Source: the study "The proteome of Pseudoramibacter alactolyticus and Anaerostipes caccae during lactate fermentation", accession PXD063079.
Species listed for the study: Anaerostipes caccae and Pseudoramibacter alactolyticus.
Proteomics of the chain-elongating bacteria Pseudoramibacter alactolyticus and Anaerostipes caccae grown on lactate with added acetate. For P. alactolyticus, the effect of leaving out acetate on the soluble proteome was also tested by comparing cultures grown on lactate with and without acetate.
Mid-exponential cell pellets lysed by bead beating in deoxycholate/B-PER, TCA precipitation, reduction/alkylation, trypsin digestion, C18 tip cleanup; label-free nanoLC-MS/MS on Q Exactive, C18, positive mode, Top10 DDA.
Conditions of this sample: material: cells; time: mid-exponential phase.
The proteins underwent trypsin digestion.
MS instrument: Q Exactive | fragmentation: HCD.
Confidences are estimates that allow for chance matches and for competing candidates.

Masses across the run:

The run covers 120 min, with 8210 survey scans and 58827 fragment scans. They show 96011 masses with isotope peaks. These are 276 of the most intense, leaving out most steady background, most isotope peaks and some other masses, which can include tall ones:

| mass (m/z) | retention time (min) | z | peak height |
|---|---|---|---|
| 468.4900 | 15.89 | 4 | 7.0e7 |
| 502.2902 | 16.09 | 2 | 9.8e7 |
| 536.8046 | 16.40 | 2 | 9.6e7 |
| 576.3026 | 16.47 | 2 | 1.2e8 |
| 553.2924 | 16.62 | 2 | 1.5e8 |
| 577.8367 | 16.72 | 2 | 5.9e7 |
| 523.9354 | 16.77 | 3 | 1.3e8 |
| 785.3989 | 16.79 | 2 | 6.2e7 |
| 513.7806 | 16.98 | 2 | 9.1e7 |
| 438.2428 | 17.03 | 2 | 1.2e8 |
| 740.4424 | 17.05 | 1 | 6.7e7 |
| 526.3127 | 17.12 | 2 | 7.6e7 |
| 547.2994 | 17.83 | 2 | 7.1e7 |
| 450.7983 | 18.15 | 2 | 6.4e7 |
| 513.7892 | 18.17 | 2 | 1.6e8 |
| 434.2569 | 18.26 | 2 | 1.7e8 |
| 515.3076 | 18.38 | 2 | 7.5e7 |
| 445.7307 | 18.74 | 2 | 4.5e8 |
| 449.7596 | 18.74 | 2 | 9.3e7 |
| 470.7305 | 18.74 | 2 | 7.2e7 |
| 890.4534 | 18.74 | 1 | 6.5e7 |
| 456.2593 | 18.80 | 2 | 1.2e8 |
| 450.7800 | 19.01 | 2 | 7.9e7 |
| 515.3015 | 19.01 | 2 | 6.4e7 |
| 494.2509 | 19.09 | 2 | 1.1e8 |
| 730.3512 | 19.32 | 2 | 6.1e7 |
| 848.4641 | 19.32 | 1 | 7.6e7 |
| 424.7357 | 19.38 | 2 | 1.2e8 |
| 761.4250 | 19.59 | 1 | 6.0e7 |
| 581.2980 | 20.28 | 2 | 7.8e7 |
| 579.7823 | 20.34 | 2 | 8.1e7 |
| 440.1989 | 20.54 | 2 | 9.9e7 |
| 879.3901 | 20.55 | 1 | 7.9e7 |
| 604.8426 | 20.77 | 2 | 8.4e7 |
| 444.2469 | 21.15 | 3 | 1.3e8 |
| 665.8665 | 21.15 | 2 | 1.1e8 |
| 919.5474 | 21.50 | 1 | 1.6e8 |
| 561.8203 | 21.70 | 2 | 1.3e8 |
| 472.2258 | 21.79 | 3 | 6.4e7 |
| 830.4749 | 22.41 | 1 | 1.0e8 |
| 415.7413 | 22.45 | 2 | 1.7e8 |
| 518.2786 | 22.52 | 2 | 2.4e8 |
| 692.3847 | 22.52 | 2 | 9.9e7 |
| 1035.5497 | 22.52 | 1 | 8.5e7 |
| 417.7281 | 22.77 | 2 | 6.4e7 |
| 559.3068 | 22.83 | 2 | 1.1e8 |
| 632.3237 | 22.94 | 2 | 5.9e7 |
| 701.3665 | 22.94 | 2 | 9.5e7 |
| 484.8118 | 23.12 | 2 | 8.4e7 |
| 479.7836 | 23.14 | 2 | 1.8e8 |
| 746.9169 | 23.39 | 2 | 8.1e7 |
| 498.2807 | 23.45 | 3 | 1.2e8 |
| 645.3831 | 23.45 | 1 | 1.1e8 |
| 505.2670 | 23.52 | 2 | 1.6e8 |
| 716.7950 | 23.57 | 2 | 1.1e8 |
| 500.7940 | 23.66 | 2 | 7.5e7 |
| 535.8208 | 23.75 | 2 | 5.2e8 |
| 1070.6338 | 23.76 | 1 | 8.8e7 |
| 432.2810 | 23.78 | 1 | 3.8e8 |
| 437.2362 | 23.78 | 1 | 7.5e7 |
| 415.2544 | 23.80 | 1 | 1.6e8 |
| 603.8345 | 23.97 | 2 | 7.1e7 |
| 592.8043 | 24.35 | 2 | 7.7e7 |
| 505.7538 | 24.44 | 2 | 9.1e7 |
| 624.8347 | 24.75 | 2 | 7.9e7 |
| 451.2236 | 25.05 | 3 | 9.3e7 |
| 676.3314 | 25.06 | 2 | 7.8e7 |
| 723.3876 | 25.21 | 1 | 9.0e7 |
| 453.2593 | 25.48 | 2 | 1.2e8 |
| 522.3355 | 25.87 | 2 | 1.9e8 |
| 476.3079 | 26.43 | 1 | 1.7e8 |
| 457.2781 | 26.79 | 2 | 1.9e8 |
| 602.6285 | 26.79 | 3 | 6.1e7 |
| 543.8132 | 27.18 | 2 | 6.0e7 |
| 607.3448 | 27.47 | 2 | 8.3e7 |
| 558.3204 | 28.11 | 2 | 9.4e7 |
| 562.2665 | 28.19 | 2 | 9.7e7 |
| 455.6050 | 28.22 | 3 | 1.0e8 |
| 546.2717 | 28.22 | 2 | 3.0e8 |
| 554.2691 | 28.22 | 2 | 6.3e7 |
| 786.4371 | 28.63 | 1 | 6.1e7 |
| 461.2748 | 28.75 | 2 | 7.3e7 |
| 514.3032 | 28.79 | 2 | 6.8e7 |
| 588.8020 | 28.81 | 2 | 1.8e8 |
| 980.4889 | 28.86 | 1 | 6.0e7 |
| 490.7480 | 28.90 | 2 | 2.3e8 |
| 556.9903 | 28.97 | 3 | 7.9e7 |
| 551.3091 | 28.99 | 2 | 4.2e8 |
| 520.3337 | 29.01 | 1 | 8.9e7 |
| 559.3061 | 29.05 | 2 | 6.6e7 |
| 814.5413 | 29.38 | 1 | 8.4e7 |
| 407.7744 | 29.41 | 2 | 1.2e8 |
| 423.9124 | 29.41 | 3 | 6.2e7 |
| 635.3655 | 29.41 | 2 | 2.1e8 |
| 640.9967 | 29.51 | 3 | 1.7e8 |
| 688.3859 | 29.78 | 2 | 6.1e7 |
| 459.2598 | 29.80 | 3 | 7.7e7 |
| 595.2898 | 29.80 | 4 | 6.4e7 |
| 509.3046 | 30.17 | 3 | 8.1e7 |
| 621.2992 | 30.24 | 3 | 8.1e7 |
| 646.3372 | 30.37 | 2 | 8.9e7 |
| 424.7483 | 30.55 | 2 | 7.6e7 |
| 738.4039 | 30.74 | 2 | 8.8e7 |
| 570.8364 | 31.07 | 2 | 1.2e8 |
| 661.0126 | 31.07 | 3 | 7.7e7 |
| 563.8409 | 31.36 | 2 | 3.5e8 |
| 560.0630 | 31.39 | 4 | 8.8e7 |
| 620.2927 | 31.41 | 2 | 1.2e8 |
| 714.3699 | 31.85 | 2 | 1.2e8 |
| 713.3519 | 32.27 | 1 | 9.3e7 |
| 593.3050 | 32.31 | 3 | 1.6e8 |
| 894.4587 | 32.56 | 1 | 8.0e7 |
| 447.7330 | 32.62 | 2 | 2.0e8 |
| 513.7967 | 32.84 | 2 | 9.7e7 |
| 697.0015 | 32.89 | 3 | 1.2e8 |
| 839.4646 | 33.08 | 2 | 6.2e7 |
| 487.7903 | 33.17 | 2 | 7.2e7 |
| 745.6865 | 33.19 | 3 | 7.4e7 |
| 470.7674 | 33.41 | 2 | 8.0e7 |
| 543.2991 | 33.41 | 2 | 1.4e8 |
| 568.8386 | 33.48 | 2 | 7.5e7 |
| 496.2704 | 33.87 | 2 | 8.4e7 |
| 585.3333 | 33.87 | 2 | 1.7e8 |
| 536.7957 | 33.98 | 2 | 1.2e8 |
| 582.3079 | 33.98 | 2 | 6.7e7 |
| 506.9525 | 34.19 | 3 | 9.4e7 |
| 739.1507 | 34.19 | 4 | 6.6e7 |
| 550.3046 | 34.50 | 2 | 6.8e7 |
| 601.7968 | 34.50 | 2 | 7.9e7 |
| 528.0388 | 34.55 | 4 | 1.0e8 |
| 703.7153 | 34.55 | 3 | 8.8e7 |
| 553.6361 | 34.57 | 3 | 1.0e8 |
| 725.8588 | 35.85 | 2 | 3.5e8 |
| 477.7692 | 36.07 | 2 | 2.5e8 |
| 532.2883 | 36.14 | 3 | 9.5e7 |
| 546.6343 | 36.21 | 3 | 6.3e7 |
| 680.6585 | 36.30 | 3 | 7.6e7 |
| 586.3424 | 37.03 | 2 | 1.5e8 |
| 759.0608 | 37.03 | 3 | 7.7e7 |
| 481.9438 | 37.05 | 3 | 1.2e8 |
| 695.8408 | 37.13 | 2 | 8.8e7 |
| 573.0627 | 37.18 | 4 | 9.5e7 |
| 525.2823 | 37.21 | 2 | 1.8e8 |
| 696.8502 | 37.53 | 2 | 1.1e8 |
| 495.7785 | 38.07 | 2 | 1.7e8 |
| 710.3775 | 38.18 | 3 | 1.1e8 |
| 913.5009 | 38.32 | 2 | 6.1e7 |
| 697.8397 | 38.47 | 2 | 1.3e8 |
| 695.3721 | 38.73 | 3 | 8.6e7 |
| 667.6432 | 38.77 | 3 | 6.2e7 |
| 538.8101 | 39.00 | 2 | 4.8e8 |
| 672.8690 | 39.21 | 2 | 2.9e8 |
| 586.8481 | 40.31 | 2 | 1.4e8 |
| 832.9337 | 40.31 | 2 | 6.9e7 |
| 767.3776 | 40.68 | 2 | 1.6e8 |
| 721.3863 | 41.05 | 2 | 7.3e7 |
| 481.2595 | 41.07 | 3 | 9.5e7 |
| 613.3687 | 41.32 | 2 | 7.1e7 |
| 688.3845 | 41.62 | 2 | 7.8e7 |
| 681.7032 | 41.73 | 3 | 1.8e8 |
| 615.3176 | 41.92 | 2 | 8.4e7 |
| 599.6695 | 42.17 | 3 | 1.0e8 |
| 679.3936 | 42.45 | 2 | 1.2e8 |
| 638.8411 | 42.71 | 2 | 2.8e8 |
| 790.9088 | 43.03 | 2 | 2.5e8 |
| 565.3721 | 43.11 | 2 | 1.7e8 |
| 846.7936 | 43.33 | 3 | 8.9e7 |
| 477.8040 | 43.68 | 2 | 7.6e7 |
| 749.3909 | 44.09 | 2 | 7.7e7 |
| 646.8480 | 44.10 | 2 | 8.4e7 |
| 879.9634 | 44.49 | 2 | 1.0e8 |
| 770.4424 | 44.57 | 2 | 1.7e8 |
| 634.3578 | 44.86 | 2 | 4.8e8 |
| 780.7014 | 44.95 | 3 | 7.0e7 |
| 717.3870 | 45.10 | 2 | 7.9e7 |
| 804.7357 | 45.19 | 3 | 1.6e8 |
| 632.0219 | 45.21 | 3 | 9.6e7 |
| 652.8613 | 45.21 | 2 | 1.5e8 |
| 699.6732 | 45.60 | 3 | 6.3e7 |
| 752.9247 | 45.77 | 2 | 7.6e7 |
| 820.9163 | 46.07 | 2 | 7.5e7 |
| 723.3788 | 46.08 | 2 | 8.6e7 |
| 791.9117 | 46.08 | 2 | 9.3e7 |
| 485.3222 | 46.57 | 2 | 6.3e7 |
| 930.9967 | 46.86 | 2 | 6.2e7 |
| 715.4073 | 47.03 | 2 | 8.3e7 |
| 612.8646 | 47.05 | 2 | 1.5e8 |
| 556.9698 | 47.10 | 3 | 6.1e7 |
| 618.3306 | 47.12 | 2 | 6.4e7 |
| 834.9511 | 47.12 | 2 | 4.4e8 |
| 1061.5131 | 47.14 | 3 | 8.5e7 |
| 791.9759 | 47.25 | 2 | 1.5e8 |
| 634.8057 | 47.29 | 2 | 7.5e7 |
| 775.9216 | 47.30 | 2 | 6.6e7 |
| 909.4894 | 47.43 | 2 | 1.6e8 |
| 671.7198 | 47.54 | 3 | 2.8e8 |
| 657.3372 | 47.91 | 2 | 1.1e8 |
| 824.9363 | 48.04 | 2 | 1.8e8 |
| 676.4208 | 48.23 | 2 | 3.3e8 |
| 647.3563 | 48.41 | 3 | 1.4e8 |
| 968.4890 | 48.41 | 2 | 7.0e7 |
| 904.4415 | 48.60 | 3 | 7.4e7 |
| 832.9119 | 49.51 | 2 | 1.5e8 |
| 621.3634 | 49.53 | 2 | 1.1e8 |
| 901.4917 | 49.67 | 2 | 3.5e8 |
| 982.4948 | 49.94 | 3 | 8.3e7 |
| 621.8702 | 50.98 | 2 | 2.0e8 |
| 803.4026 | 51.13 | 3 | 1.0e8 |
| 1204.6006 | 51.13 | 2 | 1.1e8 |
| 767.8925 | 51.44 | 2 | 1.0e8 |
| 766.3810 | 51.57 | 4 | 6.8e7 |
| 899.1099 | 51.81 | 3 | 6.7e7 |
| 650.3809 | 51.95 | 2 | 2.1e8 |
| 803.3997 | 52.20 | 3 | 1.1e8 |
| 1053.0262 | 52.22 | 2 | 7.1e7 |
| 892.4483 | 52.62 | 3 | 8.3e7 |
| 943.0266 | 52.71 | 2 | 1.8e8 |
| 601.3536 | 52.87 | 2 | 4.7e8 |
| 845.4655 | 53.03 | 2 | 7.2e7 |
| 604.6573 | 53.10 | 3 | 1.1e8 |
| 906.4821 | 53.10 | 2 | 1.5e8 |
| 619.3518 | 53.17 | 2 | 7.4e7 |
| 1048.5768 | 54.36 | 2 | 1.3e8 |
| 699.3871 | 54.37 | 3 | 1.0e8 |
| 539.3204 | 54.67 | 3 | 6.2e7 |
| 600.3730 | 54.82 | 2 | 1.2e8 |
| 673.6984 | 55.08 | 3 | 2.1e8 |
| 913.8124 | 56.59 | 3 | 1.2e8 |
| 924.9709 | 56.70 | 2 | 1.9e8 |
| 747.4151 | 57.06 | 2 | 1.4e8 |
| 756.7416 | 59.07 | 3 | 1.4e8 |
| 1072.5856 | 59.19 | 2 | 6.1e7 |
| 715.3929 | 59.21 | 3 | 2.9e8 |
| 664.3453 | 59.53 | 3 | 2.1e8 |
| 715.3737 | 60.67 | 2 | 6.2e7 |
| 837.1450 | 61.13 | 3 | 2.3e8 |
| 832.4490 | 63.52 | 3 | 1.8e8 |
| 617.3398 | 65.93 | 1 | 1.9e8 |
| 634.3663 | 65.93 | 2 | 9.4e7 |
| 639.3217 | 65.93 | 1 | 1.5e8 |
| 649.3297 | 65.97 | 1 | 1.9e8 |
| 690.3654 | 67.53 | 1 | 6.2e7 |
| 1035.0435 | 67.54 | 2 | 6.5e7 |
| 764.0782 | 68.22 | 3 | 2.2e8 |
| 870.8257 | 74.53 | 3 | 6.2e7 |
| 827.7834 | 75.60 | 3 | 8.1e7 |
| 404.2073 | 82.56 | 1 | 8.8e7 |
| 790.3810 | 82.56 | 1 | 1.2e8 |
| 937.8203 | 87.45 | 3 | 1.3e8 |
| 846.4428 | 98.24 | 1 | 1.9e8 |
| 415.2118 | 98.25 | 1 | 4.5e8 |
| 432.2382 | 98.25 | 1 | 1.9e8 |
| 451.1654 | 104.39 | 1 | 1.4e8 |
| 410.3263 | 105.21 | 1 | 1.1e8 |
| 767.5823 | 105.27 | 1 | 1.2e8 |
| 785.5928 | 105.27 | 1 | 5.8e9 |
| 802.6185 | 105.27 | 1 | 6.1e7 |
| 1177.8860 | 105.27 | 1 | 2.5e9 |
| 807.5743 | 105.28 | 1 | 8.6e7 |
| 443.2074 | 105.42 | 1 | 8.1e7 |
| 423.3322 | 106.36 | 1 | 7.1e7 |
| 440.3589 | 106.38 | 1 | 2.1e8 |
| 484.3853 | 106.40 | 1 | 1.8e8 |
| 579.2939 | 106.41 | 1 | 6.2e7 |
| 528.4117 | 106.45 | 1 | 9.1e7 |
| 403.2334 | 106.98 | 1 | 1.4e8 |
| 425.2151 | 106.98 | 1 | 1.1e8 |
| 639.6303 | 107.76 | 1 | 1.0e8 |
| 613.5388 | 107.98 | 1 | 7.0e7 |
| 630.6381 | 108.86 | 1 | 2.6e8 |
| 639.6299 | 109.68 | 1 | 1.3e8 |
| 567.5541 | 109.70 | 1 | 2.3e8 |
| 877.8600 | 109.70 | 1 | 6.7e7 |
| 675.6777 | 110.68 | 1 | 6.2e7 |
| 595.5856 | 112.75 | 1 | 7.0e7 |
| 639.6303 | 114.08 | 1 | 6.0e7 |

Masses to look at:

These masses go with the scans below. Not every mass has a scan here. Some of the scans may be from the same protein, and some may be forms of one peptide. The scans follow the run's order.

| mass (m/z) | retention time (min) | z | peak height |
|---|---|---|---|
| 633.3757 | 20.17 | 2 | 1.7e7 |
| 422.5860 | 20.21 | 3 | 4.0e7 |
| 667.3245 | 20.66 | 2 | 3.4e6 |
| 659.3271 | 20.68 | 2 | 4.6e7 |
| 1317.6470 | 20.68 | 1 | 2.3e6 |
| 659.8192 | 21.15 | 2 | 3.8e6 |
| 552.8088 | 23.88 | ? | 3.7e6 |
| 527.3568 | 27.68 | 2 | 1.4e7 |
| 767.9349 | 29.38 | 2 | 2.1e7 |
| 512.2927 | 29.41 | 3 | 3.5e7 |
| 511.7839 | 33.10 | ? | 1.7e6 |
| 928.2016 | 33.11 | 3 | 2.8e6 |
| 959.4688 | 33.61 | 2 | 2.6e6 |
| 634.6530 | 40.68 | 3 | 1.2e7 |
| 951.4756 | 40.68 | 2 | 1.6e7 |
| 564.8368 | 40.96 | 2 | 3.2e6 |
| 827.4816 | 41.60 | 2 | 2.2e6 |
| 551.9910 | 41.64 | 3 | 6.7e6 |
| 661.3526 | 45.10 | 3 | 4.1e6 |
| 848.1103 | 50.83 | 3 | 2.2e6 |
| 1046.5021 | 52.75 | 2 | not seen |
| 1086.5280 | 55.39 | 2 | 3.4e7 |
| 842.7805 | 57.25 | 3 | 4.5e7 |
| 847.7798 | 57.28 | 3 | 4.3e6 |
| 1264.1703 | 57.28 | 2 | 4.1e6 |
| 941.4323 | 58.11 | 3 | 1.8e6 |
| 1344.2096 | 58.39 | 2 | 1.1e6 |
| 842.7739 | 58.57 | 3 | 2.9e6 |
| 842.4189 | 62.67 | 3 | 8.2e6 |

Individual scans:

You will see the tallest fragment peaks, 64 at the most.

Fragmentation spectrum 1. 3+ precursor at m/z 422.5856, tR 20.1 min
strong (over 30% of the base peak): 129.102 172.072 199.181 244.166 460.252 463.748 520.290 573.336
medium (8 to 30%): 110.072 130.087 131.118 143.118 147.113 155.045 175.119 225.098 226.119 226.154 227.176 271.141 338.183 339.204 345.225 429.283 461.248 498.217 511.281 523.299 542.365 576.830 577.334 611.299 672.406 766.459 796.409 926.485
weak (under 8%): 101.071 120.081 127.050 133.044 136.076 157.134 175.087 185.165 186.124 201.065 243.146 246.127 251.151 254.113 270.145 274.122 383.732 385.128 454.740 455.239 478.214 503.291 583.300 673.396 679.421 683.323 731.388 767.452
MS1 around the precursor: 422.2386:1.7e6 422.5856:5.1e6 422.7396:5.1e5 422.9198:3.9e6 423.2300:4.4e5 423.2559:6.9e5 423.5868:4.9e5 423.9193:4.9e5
Fragment assignments: 110.072 is Imm-H; 129.102 is y1-H2O; 130.087 is y1-NH3; 133.044 is Imm-C(cam); 147.113 is y1; 186.124 is int. GK; 199.181 is a2; 225.098 is int. SH; 226.154 is y2-H2O; 227.176 is b2; 244.166 is y2; 246.127 is int. LC[Carbamidomethyl]-CO; 251.151 is int. HL; 274.122 is int. LC[Carbamidomethyl]; 338.183 is int. SHL; 383.732 is y7++; 385.128 is int. C[Carbamidomethyl]SH; 429.283 is y4; 454.740 is y8-H2O++; 455.239 is y8-NH3++; 463.748 is y8++; 498.217 is int. LC[Carbamidomethyl]SH; 511.281 is y9-H2O++; 520.290 is y9++; 542.365 is y5; 576.830 is y10++; 577.334 is y10++ M+1; 679.421 is y6; 766.459 is y7; 926.485 is y8
Top hit: LILC[Carbamidomethyl]SHLGKPK [99%]

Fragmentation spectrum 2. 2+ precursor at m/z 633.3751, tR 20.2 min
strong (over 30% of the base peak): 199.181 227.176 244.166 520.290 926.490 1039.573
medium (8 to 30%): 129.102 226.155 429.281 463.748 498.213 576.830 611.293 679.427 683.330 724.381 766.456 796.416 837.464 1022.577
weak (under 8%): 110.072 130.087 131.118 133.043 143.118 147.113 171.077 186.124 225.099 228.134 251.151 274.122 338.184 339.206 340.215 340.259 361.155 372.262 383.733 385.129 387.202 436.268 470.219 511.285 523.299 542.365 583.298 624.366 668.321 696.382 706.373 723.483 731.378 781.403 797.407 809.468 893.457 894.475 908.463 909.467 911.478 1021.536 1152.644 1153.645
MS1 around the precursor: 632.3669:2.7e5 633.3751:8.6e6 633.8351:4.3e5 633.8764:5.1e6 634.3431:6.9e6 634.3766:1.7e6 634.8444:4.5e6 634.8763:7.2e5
Same neutral mass as scan 1, in a different charge state and at about the same time. Recurring here: scan 1's y5, y6, y7, y7++, y8, y8++, y9++ and y10++.
Fragment assignments: 110.072 is Imm-H; 129.102 is y1-H2O; 130.087 is y1-NH3; 133.043 is Imm-C(cam); 147.113 is y1; 186.124 is int. GK; 199.181 is a2; 225.099 is int. SH; 226.155 is y2-H2O; 227.176 is b2; 244.166 is y2; 251.151 is int. HL; 274.122 is int. LC[Carbamidomethyl]; 338.184 is int. SHL; 340.215 is y6++; 340.259 is b3; 361.155 is int. LC[Carbamidomethyl]S; 372.262 is y3; 383.733 is y7++; 385.129 is int. C[Carbamidomethyl]SH; 429.281 is y4; 436.268 is int. HLGK; 463.748 is y8++; 498.213 is int. LC[Carbamidomethyl]SH; 511.285 is y9-H2O++; 520.290 is y9++; 542.365 is y5; 576.830 is y10++; 624.366 is parent-H2O++; 679.427 is y6; 696.382 is a6; 706.373 is b6-H2O; 724.381 is b6; 766.456 is y7; 809.468 is a7; 837.464 is b7; 894.475 is b8; 909.467 is y8-NH3; 926.490 is y8; 1022.577 is b9; 1039.573 is y9; 1152.644 is y10; 1153.645 is y10 M+1
Top hit: LILC[Carbamidomethyl]SHLGKPK [99%]

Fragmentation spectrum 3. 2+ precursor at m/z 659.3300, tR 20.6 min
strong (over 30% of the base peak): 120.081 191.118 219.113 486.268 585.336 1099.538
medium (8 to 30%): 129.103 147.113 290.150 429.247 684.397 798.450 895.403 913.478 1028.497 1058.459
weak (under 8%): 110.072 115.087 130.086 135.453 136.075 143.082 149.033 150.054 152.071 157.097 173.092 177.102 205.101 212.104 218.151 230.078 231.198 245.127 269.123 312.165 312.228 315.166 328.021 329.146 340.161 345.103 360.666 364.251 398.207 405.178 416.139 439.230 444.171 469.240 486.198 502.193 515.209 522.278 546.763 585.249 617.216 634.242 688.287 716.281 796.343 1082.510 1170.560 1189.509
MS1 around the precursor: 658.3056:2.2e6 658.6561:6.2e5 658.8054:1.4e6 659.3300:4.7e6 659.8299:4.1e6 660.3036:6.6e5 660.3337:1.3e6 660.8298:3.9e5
Fragment assignments: 115.087 is int. AA-CO; 120.081 is Imm-F; 129.103 is y1-H2O; 130.086 is y1-NH3; 143.082 is int. AA; 147.113 is y1; 157.097 is int. VG; 191.118 is a2; 212.104 is int. PN; 218.151 is y2; 219.113 is b2; 230.078 is int. DN; 269.123 is int. GPN; 290.150 is b3; 315.166 is y3-NH3; 329.146 is int. DNV; 340.161 is int. GPNA; 345.103 is int. DDN; 405.178 is b4; 416.139 is int. ADDN; 429.247 is y4; 444.171 is int. DDNV; 469.240 is y5-NH3; 486.268 is y5; 502.193 is b5-H2O; 585.336 is y6; 617.216 is b6-NH3; 634.242 is b6; 684.397 is y7; 716.281 is b7-NH3; 798.450 is y8; 913.478 is y9; 1028.497 is y10; 1099.538 is y11; 1170.560 is y12
Top hit: FAADDNVVGPNAK [99%]

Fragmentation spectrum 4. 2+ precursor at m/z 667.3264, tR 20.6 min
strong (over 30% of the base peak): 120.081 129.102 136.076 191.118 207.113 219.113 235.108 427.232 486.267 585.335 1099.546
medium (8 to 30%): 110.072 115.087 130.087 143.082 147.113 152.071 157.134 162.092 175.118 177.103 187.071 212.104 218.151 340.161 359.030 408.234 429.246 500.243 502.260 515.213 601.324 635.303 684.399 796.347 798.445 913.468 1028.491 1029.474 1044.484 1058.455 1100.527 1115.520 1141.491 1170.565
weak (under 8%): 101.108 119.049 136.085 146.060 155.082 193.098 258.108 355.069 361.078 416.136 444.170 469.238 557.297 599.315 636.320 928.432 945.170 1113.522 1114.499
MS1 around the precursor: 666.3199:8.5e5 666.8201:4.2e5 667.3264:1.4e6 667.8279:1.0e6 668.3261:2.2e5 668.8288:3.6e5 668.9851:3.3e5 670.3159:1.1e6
Fragment assignments: no ion series assigned
Top hit: unidentified

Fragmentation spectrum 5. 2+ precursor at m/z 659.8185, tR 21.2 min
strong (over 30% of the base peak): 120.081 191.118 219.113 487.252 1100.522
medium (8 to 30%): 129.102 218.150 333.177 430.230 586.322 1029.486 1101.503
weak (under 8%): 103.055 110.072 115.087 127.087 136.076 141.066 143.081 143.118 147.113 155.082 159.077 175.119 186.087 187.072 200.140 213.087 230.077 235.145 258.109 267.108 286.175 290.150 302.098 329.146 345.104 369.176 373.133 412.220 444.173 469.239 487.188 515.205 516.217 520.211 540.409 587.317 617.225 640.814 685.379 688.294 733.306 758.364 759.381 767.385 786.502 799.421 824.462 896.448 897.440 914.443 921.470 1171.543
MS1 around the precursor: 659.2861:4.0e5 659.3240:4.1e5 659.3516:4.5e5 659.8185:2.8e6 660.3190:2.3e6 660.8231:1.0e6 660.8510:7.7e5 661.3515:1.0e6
Against scan 3, this peptide measures about 0.98 Da heavier. Recurring here: scan 3's b2, b3, y1 and y2. Shifted by that mass: scan 3's y4 to 430.230, y5 to 487.252, y6 to 586.322, y7 to 685.379, y8 to 799.421.
Fragment assignments: 115.087 is int. AA-CO; 120.081 is Imm-F; 127.087 is int. GP-CO; 129.102 is y1-H2O; 143.081 is int. AA; 147.113 is y1; 155.082 is int. GP; 159.077 is int. AD-CO; 187.072 is int. AD; 191.118 is a2; 200.140 is y2-H2O; 213.087 is int. PN[Deamidated]; 218.150 is y2; 219.113 is b2; 230.077 is int. DN; 258.109 is int. AAD; 290.150 is b3; 302.098 is int. ADD; 329.146 is int. DNV; 333.177 is y3; 345.104 is int. DDN; 369.176 is int. VGPN[Deamidated]; 373.133 is int. AADD; 412.220 is y4-H2O; 430.230 is y4; 444.173 is int. DDNV; 487.252 is y5; 520.211 is b5; 586.322 is y6; 617.225 is b6-NH3; 685.379 is y7; 733.306 is b7; 799.421 is y8; 896.448 is y9-H2O; 897.440 is y9-NH3; 914.443 is y9; 1029.486 is y10; 1100.522 is y11; 1101.503 is b11; 1171.543 is y12
Top hit: FAADDNVVGPN[Deamidated]AK [99%]

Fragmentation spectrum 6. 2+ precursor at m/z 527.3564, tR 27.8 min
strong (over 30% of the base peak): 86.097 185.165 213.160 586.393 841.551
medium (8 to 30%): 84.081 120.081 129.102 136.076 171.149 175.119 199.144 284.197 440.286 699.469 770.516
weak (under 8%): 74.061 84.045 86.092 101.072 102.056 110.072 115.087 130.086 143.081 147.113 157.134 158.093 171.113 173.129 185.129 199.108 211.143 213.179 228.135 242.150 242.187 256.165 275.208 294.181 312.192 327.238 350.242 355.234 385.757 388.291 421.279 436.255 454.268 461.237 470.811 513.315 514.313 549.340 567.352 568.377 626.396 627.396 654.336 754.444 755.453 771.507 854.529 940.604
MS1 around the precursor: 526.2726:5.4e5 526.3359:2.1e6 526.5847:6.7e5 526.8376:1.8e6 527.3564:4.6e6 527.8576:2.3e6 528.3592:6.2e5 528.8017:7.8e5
Fragment assignments: 74.061 is Imm-T; 84.081 is Imm-K-NH3; 86.097 is Imm-L/I; 115.087 is int. AA-CO; 129.102 is y1-H2O; 130.086 is y1-NH3; 143.081 is int. AA; 147.113 is y1; 157.134 is int. AL-CO; 171.113 is int. VA; 185.129 is int. AL; 185.165 is a2; 199.108 is int. PT; 211.143 is int. LP; 213.160 is b2; 242.150 is int. VAA; 242.187 is int. LK; 256.165 is int. AAL; 275.208 is y2; 284.197 is b3; 294.181 is int. LPT-H2O; 312.192 is int. LPT; 327.238 is a4; 350.242 is y6++; 355.234 is b4; 385.757 is y7++; 388.291 is y3; 421.279 is y8++; 440.286 is int. PTLK; 470.811 is y9++; 568.377 is y5-H2O; 586.393 is y5; 699.469 is y6; 770.516 is y7; 841.551 is y8
Top hit: LVAALPTLKK [99%]

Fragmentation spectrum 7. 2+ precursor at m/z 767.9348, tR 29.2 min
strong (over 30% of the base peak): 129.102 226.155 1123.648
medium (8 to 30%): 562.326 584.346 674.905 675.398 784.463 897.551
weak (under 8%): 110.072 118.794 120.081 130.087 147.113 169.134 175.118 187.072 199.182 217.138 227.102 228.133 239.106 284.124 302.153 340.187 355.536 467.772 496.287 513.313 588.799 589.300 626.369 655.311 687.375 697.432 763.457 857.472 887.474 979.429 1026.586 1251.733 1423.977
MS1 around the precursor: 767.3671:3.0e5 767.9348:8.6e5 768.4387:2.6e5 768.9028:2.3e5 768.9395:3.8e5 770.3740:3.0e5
Fragment assignments: 175.118 is y1; 187.072 is b2; 226.155 is int. PK; 227.102 is int. EP; 284.124 is b3; 340.187 is int. PEL; 496.287 is y5-NH3; 513.313 is y5; 562.326 is y11++; 584.346 is y6; 626.369 is y12++; 674.905 is y13++; 697.432 is y7; 784.463 is y8; 897.551 is y9; 1026.586 is y10; 1123.648 is y11; 1251.733 is y12
Top hit: GEPKPELSLAPVAAR [99%]

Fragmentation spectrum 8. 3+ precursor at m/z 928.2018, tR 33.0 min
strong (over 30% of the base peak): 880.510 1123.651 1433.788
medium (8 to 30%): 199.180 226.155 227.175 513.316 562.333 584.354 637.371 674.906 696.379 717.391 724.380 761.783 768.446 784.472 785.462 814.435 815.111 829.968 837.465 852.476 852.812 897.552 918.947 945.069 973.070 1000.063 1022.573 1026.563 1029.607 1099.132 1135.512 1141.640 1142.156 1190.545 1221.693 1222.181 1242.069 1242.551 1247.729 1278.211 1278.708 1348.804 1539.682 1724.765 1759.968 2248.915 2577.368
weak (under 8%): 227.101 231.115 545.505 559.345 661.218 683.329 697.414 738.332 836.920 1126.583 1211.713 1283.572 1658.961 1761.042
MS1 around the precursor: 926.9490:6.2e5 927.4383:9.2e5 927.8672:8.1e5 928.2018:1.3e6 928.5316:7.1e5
Fragment assignments: 199.180 is a2; 226.155 is int. KP; 227.101 is int. EP; 227.175 is b2; 513.316 is y5; 562.333 is y11++; 584.354 is y6; 637.371 is int. PKGEPK; 674.906 is y13++; 717.391 is b13++; 724.380 is b6; 784.472 is y8; 829.968 is b15++; 837.465 is b7; 852.476 is y24+++; 852.812 is y24+++ M+1; 880.510 is y17++; 897.552 is y9; 973.070 is y19++; 1022.573 is b9; 1029.607 is y20++; 1123.651 is y11; 1141.640 is y22++; 1247.729 is b11; 1278.211 is y24++; 1278.708 is y24++ M+1; 1348.804 is y13; 1433.788 is b13; 1658.961 is b15
Top hit: LILC[Carbamidomethyl]SHLGKPKGEPKPELSLAPVAAR isolated at M+1 [90%]

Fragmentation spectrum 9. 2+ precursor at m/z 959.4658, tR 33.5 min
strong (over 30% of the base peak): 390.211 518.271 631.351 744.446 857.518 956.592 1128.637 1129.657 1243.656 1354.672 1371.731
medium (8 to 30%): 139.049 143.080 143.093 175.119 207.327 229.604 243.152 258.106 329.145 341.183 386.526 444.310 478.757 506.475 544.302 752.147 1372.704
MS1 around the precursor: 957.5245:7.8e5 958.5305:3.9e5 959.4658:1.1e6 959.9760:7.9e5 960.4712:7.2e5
Fragment assignments: 143.080 is b2; 175.119 is y1; 258.106 is int. AAD; 329.145 is b4; 390.211 is y3; 518.271 is y4; 631.351 is y5; 744.446 is y6; 857.518 is y7; 956.592 is y8; 1128.637 is y10; 1243.656 is y11; 1354.672 is y12-NH3; 1371.731 is y12
Top hit: AAADAM[Oxidation]QDGDVILLQNTR [90%]

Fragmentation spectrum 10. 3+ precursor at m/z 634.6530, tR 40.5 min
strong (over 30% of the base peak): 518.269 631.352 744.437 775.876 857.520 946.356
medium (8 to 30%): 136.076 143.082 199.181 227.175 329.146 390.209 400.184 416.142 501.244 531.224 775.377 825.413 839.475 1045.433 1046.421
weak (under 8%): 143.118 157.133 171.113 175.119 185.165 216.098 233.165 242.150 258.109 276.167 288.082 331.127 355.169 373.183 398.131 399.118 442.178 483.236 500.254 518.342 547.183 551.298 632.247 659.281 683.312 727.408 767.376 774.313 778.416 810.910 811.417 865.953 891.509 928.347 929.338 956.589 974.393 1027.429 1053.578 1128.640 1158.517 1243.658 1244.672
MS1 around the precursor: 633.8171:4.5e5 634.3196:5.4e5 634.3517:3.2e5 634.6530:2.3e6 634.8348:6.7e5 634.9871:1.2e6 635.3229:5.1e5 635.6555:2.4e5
Compared with scan 9, this peptide measures about 15.98 Da lighter. Shared peaks include that scan's y3, y4, y5, y6, y7, y8, y10 and y11.
Fragment assignments: 143.082 is b2; 175.119 is y1; 199.181 is int. IL-CO; 216.098 is int. NT; 227.175 is int. IL; 242.150 is int. LQ; 258.109 is int. AAD; 276.167 is y2; 288.082 is int. DGD; 329.146 is b4; 373.183 is y3-NH3; 390.209 is y3; 400.184 is b5; 416.142 is int. QDGD; 500.254 is y4-H2O; 501.244 is y4-NH3; 518.269 is y4; 531.224 is b6; 631.352 is y5; 659.281 is b7; 727.408 is y6-NH3; 744.437 is y6; 774.313 is b8; 857.520 is y7; 928.347 is b10-H2O; 929.338 is b10-NH3; 946.356 is b10; 956.589 is y8; 1045.433 is b11; 1128.640 is y10; 1158.517 is b12; 1243.658 is y11; 1244.672 is y11 M+1
Top hit: AAADAMQDGDVILLQNTR [99%]

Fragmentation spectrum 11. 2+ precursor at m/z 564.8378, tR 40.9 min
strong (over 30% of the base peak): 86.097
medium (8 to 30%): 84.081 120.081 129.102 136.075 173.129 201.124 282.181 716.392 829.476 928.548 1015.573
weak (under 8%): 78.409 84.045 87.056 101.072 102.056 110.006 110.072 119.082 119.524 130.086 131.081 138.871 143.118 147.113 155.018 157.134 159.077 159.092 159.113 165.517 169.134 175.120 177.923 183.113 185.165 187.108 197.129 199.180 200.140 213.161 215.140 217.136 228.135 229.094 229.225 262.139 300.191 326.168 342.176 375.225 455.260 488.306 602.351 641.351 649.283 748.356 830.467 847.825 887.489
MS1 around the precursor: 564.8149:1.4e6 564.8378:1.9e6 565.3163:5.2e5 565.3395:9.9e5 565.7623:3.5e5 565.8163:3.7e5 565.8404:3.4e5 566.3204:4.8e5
Fragment assignments: 84.081 is Imm-K-NH3; 86.097 is Imm-L/I; 87.056 is Imm-N; 129.102 is y1-H2O; 130.086 is y1-NH3; 147.113 is y1; 159.113 is int. SV-CO; 173.129 is a2; 183.113 is b2-H2O; 185.165 is int. VI-CO; 187.108 is int. SV; 200.140 is int. IN-CO; 201.124 is b2; 213.161 is int. VI; 228.135 is int. IN; 229.094 is int. NN; 262.139 is y2; 282.181 is b3-H2O; 300.191 is b3; 342.176 is int. INN; 375.225 is y3; 455.260 is int. INNL; 488.306 is y4; 602.351 is y5; 641.351 is b6; 716.392 is y6; 829.476 is y7; 928.548 is y8; 1015.573 is y9
Top hit: ISVINNLLDK [99%]

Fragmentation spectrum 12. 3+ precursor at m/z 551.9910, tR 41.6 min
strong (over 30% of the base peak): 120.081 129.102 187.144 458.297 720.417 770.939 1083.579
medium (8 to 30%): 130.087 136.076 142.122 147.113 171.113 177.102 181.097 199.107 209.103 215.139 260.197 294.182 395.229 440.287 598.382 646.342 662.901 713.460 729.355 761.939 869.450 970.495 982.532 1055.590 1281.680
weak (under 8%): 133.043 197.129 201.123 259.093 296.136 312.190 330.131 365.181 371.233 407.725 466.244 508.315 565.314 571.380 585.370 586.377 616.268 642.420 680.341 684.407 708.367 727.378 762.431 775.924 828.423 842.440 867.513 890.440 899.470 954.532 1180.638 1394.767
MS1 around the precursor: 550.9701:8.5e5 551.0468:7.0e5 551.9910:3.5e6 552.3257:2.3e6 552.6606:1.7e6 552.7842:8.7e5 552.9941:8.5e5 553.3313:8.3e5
Fragment assignments: 129.102 is y1-H2O; 130.087 is y1-NH3; 147.113 is y1; 171.113 is int. VA; 181.097 is int. PT-H2O; 187.144 is a2; 197.129 is b2-H2O; 199.107 is int. PT; 215.139 is b2; 260.197 is y2; 294.182 is int. LPT-H2O; 312.190 is int. LPT; 365.181 is b6++; 440.287 is y4-H2O; 458.297 is y4; 571.380 is y5; 598.382 is y11++; 642.420 is y6; 662.901 is y12++; 713.460 is y7; 720.417 is y13++; 729.355 is b6; 761.939 is y14-H2O++; 762.431 is y14-NH3++; 770.939 is y14++; 842.440 is b7; 1055.590 is a10; 1083.579 is b10; 1394.767 is b13
Top hit: ITDENRLVAALPTLK [99%]

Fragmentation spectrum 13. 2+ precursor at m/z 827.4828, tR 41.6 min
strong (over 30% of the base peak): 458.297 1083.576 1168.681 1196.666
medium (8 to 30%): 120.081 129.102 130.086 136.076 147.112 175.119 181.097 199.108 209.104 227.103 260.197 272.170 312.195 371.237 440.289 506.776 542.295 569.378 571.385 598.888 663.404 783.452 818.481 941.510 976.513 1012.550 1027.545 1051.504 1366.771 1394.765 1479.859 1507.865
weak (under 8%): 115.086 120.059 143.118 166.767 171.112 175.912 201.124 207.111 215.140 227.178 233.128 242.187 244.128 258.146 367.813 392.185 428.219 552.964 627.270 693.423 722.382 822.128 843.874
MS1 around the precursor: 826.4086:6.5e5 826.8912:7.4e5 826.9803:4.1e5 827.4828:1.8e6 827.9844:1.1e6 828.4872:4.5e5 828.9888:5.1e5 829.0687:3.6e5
Same neutral mass as scan 12, in a different charge state and at about the same time. The peaks in common include scan 12's b2, b10, b13, y1, y2, y4 and y5.
Fragment assignments: 129.102 is y1-H2O; 130.086 is y1-NH3; 143.118 is int. VA-CO; 147.112 is y1; 171.112 is int. VA; 181.097 is int. PT-H2O; 199.108 is int. PT; 215.140 is b2; 242.187 is y2-H2O; 260.197 is y2; 312.195 is int. LPT; 440.289 is y4-H2O; 458.297 is y4; 506.776 is b9++; 542.295 is b10++; 571.385 is y5; 818.481 is parent-H2O++; 941.510 is b8; 1012.550 is b9; 1083.576 is b10; 1196.666 is b11; 1366.771 is a13; 1394.765 is b13; 1479.859 is a14; 1507.865 is b14
Top hit: ITDENRLVAALPTLK [99%]

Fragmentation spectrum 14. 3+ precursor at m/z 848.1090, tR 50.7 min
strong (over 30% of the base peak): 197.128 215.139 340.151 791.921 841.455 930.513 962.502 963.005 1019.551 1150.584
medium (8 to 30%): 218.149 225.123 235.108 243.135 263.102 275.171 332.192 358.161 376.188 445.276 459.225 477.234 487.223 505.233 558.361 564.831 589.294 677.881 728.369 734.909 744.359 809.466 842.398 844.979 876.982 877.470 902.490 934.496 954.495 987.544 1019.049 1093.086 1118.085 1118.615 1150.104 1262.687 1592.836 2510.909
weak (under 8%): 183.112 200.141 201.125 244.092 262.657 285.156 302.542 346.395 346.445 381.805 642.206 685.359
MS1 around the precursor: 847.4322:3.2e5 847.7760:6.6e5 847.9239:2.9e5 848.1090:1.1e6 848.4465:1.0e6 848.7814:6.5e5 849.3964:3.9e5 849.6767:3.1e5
Fragment assignments: 200.141 is y2-H2O; 201.125 is y2-NH3; 215.139 is a2; 218.149 is y2; 225.123 is b2-H2O; 235.108 is int. DF-CO; 243.135 is b2; 244.092 is int. GN[Deamidated]A; 263.102 is int. DF; 275.171 is y3; 285.156 is int. AVN; 332.192 is y4; 340.151 is b3-H2O; 358.161 is b3; 376.188 is int. IDF; 445.276 is y5; 477.234 is a4; 487.223 is b4-H2O; 505.233 is b4; 558.361 is y6; 564.831 is y11++; 677.881 is y13++; 734.909 is y14++; 791.921 is y15++; 841.455 is y16++; 844.979 is y17-CH4SO++; 876.982 is y17++; 902.490 is y18-CH4SO++; 934.496 is y18++; 954.495 is y19-NH3++; 963.005 is y19++; 987.544 is y20-CH4SO++; 1019.551 is y20++; 1093.086 is y21++; 1150.584 is y22++
Top hit: EIDFLGN[Deamidated]AVNNPERPM[Oxidation]VAILGGAK [55%] / EIDFLGNAVNNPERPM[Oxidation]VAILGGAK isolated at M+1 [25%] / EIDFLGN[Deamidated]AVNNPERP[Oxidation]MVAILGGAK [5%]

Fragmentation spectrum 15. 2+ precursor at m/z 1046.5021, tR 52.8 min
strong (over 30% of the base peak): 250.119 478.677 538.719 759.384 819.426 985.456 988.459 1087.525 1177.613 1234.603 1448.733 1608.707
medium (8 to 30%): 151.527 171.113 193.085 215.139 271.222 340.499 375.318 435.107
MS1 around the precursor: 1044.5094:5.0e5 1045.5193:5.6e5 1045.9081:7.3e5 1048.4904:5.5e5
Fragment assignments: 171.113 is int. GL; 215.139 is a2; 759.384 is y7; 988.459 is y9; 1087.525 is y10; 1234.603 is y11; 1608.707 is b15
Top hit: ELAGLC[Carbamidomethyl]DVFVNDAFGTAHR [90%]

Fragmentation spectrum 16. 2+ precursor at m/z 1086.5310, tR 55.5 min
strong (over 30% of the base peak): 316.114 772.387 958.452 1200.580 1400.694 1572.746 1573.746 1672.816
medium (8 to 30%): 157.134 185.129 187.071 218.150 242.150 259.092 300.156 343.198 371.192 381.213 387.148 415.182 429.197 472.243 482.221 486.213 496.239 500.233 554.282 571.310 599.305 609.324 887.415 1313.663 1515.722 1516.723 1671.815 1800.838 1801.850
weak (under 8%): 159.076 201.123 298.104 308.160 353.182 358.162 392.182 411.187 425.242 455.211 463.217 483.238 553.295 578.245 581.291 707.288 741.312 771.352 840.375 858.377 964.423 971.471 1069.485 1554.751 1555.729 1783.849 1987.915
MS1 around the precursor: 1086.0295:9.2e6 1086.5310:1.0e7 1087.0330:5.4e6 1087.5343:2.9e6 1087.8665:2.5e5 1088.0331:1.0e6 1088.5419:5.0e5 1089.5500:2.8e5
Fragment assignments: 157.134 is a2; 159.076 is int. GE-CO; 185.129 is b2; 187.071 is int. GE; 201.123 is y2-NH3; 218.150 is y2; 242.150 is b3; 259.092 is int. EE; 298.104 is int. GEE-H2O; 300.156 is int. LGE; 316.114 is int. GEE; 343.198 is a4; 353.182 is b4-H2O; 358.162 is int. EEV; 371.192 is b4; 381.213 is y3; 392.182 is int. DYL; 415.182 is int. GEEV; 429.197 is int. LGEE; 463.217 is int. ADYL; 472.243 is a5; 482.221 is b5-H2O; 496.239 is y4; 500.233 is b5; 571.310 is a6; 581.291 is b6-H2O; 599.305 is b6; 609.324 is y5; 771.352 is b8; 772.387 is y6; 840.375 is b9-H2O; 858.377 is b9; 887.415 is y7; 958.452 is y8; 971.471 is b10; 1069.485 is y9-H2O; 1200.580 is y10; 1313.663 is y11; 1400.694 is y12; 1515.722 is y13; 1516.723 is y13 M+1; 1555.729 is y14-NH3; 1572.746 is y14; 1573.746 is y14 M+1; 1671.815 is y15; 1672.816 is y15 M+1
Top hit: ALGEEVGDSLLEADYLDYAK isolated at M+1 [99%]

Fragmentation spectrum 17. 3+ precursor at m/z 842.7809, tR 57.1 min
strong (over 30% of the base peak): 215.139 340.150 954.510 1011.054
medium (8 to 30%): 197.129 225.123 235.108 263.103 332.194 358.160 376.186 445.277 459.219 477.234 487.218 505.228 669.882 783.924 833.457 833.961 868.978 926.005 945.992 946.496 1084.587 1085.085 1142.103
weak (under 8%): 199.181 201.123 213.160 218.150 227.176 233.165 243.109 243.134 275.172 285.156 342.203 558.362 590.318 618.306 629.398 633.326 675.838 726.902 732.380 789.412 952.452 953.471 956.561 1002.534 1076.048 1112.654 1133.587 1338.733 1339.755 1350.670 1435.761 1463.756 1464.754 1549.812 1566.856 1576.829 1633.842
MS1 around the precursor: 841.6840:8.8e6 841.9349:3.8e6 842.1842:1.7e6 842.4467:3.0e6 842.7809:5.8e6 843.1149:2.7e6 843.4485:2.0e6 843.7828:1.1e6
Fragment assignments: 199.181 is int. IL-CO; 201.123 is y2-NH3; 215.139 is a2; 218.150 is y2; 225.123 is b2-H2O; 227.176 is int. IL; 235.108 is int. DF-CO; 243.109 is int. GNA; 243.134 is b2; 263.103 is int. DF; 275.172 is y3; 285.156 is int. LGN; 332.194 is y4; 340.150 is b3-H2O; 358.160 is b3; 376.186 is int. IDF; 445.277 is y5; 477.234 is a4; 487.218 is b4-H2O; 505.228 is b4; 558.362 is y6; 629.398 is y7; 669.882 is y13++; 726.902 is y14++; 783.924 is y15++; 833.457 is y16++; 833.961 is y16++ M+1; 868.978 is y17++; 926.005 is y18++; 945.992 is y19-NH3++; 946.496 is y19-NH3++ M+1; 954.510 is y19++; 956.561 is y10; 1002.534 is y20-NH3++; 1011.054 is y20++; 1084.587 is y21++; 1085.085 is y21++ M+1; 1112.654 is y11; 1133.587 is y22-NH3++; 1142.103 is y22++; 1435.761 is y14-NH3; 1549.812 is y15-NH3; 1566.856 is y15
Top hit: EIDFLGNAVNNPERPMVAILGGAK isolated at M+1 [99%]

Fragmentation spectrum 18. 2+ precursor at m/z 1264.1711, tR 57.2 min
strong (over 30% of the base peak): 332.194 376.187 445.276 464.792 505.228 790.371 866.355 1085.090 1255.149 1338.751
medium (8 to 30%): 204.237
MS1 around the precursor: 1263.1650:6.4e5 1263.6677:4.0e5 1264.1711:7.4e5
Fragment assignments: 332.194 is y4; 376.187 is int. IDF; 445.276 is y5; 505.228 is b4; 1338.751 is y13
Top hit: EIDFLGNAVNNPERPMVAILGGAK isolated at M+2 [50%]

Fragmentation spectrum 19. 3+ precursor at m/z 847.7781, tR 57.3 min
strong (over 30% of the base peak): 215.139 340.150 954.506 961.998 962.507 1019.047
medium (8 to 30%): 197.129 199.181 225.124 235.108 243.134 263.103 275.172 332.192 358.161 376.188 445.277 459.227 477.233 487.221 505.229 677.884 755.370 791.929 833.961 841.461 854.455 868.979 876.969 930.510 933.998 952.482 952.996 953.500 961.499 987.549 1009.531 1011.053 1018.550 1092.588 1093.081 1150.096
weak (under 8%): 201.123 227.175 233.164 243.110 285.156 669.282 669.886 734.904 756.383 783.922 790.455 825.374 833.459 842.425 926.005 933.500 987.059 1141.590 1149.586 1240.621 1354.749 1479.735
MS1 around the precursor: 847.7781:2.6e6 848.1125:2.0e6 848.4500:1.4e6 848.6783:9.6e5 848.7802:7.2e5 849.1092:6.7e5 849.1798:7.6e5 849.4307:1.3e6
Fragment assignments: 199.181 is int. IL-CO; 201.123 is y2-NH3; 215.139 is a2; 225.124 is b2-H2O; 227.175 is int. IL; 235.108 is int. DF-CO; 243.110 is int. GNA; 243.134 is b2; 263.103 is int. DF; 275.172 is y3; 285.156 is int. LGN; 332.192 is y4; 340.150 is b3-H2O; 358.161 is b3; 376.188 is int. IDF; 445.277 is y5; 477.233 is a4; 487.221 is b4-H2O; 505.229 is b4; 677.884 is y13++; 734.904 is y14++; 791.929 is y15++; 841.461 is y16++; 876.969 is y17++; 930.510 is y19-CH4SO++; 933.998 is y18++; 953.500 is y19-H2O++; 962.507 is y19++; 1019.047 is y20++; 1092.588 is y21++; 1093.081 is y21++ M+1; 1141.590 is y22-NH3++; 1150.096 is y22++; 1354.749 is y13
Top hit: EIDFLGNAVNNPERPM[Oxidation]VAILGGAK [99%]

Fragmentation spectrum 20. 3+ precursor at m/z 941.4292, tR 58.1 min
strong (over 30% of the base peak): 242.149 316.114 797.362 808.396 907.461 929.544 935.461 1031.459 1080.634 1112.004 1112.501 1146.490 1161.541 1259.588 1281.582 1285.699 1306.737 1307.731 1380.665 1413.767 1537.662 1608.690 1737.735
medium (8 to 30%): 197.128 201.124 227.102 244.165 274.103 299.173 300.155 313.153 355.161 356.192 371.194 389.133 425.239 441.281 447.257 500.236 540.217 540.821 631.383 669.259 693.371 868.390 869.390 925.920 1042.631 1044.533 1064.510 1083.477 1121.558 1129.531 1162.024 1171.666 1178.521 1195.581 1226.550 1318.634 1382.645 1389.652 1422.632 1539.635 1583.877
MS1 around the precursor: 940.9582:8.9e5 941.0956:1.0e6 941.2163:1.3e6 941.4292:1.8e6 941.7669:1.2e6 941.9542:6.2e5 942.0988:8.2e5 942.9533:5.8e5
Fragment assignments: 242.149 is b3; 300.155 is int. LGE; 316.114 is int. GEE; 371.194 is b4; 500.236 is b5; 540.217 is y4; 669.259 is y5; 797.362 is y6; 868.390 is y7; 869.390 is y7 M+1; 925.920 is y15++; 1031.459 is y8; 1083.477 is y18++; 1112.004 is y19++; 1112.501 is y19++ M+1; 1129.531 is y20-CH4SO++; 1146.490 is y9; 1161.541 is y20++; 1195.581 is b12-H2O; 1259.588 is y10; 1281.582 is y22-H2O++; 1422.632 is y11; 1537.662 is y12; 1608.690 is y13; 1737.735 is y14
Top hit: ALGEEVGDSLLEADYLDYAKEMM[Oxidation]DK isolated at M+1 [60%] / ALGEEVGDSLLEADYLDYAKEM[Oxidation]MDK isolated at M+1 [35%]

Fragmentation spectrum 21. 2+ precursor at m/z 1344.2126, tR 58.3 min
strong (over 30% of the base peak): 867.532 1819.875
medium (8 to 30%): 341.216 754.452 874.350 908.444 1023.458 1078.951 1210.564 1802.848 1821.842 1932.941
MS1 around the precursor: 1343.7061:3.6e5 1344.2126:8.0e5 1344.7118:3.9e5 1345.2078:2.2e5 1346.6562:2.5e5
Fragment assignments: 341.216 is int. NLL; 754.452 is b7; 867.532 is b8; 908.444 is y8; 1023.458 is y9; 1802.848 is y17-NH3; 1819.875 is y17; 1932.941 is y18
Top hit: EKGVNLLIPVDTVVADDFSNDANIK isolated at M+1 [60%]

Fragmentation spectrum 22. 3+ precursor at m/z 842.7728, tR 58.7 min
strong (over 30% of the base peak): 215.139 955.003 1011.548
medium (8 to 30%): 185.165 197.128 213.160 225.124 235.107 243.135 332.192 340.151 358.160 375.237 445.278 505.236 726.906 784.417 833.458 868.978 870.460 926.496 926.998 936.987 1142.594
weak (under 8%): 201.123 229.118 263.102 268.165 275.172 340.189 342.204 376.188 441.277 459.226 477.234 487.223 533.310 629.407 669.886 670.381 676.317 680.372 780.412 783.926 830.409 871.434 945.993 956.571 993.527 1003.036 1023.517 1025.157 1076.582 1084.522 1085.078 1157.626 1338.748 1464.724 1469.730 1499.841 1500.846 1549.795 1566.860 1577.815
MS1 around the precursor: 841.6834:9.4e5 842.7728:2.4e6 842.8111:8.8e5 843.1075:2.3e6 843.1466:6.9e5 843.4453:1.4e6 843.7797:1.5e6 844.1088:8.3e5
Compared with scan 19, the neutral mass is about 15.02 Da lighter. Shared peaks include scan 19's b2, b3, b4, y3, y4 and y5. Moved by the same mass, divided by the ion's charge: that scan's y18++ to 926.496, y19++ to 955.003, y20++ to 1011.548, y21++ to 1085.078, y22++ to 1142.594.
Fragment assignments: 201.123 is y2-NH3; 215.139 is a2; 225.124 is b2-H2O; 229.118 is int. ID; 235.107 is int. DF-CO; 243.135 is b2; 263.102 is int. DF; 275.172 is y3; 332.192 is y4; 340.151 is b3-H2O; 358.160 is b3; 376.188 is int. IDF; 445.278 is y5; 477.234 is a4; 487.223 is b4-H2O; 505.236 is b4; 629.407 is y7; 669.886 is y13++; 726.906 is y14++; 783.926 is y15++; 833.458 is y16++; 868.978 is y17++; 926.496 is y18++; 926.998 is y18++ M+1; 945.993 is y19-H2O++; 955.003 is y19++; 956.571 is y10; 1003.036 is y20-NH3++; 1011.548 is y20++; 1076.582 is y21-NH3++; 1085.078 is y21++; 1142.594 is y22++; 1338.748 is y13; 1549.795 is y15-NH3; 1566.860 is y15
Top hit: EIDFLGN[Deamidated]AVNNPERPMVAILGGAK [98%]

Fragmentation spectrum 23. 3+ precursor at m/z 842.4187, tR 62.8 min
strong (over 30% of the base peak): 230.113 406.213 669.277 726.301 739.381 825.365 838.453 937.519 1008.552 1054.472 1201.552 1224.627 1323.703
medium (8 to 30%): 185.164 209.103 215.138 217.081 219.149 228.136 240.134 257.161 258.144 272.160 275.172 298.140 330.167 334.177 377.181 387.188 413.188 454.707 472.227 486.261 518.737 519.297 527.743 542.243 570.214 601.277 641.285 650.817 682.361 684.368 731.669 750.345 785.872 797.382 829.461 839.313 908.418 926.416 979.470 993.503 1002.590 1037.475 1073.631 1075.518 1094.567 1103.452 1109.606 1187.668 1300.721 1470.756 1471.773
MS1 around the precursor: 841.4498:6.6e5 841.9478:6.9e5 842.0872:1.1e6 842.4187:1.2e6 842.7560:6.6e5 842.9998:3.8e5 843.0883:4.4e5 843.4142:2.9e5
Fragment assignments: 209.103 is b2; 217.081 is int. DT; 230.113 is int. TQ; 257.161 is y2-H2O; 258.144 is y2-NH3; 272.160 is int. TAV; 275.172 is y2; 334.177 is int. GYL; 377.181 is int. TQF; 387.188 is int. VDTA; 406.213 is y3; 413.188 is b8++; 454.707 is b9-H2O++; 518.737 is b10-H2O++; 519.297 is y4; 527.743 is b10++; 570.214 is b5; 601.277 is b11++; 641.285 is a6; 650.817 is b12++; 669.277 is b6; 682.361 is y5; 726.301 is b7; 739.381 is y6; 825.365 is b8; 838.453 is y7; 926.416 is b9; 937.519 is y8; 1008.552 is y9; 1054.472 is b10; 1109.606 is y10; 1201.552 is b11; 1224.627 is y11; 1323.703 is y12; 1470.756 is y13
Top hit: AHC[Carbamidomethyl]SNVGVTQFVDTAVVGYLMQK isolated at M+1 [99%]

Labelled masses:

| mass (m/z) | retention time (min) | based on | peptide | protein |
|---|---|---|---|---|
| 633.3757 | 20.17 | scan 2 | LILC[Carbamidomethyl]SHLGKPK | pgk |
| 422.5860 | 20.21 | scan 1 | LILC[Carbamidomethyl]SHLGKPK | pgk |
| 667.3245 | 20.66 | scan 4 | unknown | - |
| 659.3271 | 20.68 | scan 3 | FAADDNVVGPNAK | pgk |
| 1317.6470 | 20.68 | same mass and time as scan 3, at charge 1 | FAADDNVVGPNAK | pgk |
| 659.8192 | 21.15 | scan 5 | FAADDNVVGPN[Deamidated]AK | pgk |
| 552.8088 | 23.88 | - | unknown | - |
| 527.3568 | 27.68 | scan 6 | LVAALPTLKK | pgk |
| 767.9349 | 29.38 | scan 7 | GEPKPELSLAPVAAR | pgk |
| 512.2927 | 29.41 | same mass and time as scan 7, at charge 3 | GEPKPELSLAPVAAR | pgk |
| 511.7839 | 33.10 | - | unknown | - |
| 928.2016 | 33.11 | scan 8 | LILC[Carbamidomethyl]SHLGKPKGEPKPELSLAPVAAR isolated at M+1 | pgk |
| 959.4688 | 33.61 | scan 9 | AAADAM[Oxidation]QDGDVILLQNTR | pgk |
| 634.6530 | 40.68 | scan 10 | AAADAMQDGDVILLQNTR | pgk |
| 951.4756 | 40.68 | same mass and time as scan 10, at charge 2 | AAADAMQDGDVILLQNTR | pgk |
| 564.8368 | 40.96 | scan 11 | ISVINNLLDK | pgk |
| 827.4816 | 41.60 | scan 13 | ITDENRLVAALPTLK | pgk |
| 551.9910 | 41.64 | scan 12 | ITDENRLVAALPTLK | pgk |
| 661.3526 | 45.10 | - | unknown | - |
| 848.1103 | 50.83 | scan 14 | EIDFLGN[Deamidated]AVNNPERPM[Oxidation]VAILGGAK (modification uncertain) | pgk |
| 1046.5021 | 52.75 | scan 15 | ELAGLC[Carbamidomethyl]DVFVNDAFGTAHR | pgk |
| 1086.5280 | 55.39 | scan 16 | ALGEEVGDSLLEADYLDYAK isolated at M+1 | pgk |
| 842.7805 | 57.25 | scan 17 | EIDFLGNAVNNPERPMVAILGGAK isolated at M+1 | pgk |
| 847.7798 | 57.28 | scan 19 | EIDFLGNAVNNPERPM[Oxidation]VAILGGAK | pgk |
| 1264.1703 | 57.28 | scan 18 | EIDFLGNAVNNPERPMVAILGGAK isolated at M+2 (uncertain) | pgk, if the peptide is right |
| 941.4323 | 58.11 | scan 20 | ALGEEVGDSLLEADYLDYAKEMM[Oxidation]DK isolated at M+1 (site uncertain) | pgk |
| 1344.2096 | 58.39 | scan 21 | EKGVNLLIPVDTVVADDFSNDANIK isolated at M+1 (uncertain) | pgk, if the peptide is right |
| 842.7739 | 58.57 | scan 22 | EIDFLGN[Deamidated]AVNNPERPMVAILGGAK | pgk |
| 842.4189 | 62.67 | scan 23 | AHC[Carbamidomethyl]SNVGVTQFVDTAVVGYLMQK isolated at M+1 | pgk |

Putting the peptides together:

- Scans 1, 2, 3, 5, 6, 7, 8, 9, 10, 11, 12, 13, 14, 15, 16, 17, 19, 20, 22 and 23: 13 peptides of Phosphoglycerate kinase (pgk, B0MGD2, Anaerostipes caccae). These scans cover residues 32-47, 55-80, 91-121, 136-201, 206-215 and 232-256 of its 397 residues. Scans 18 and 21 may belong here too.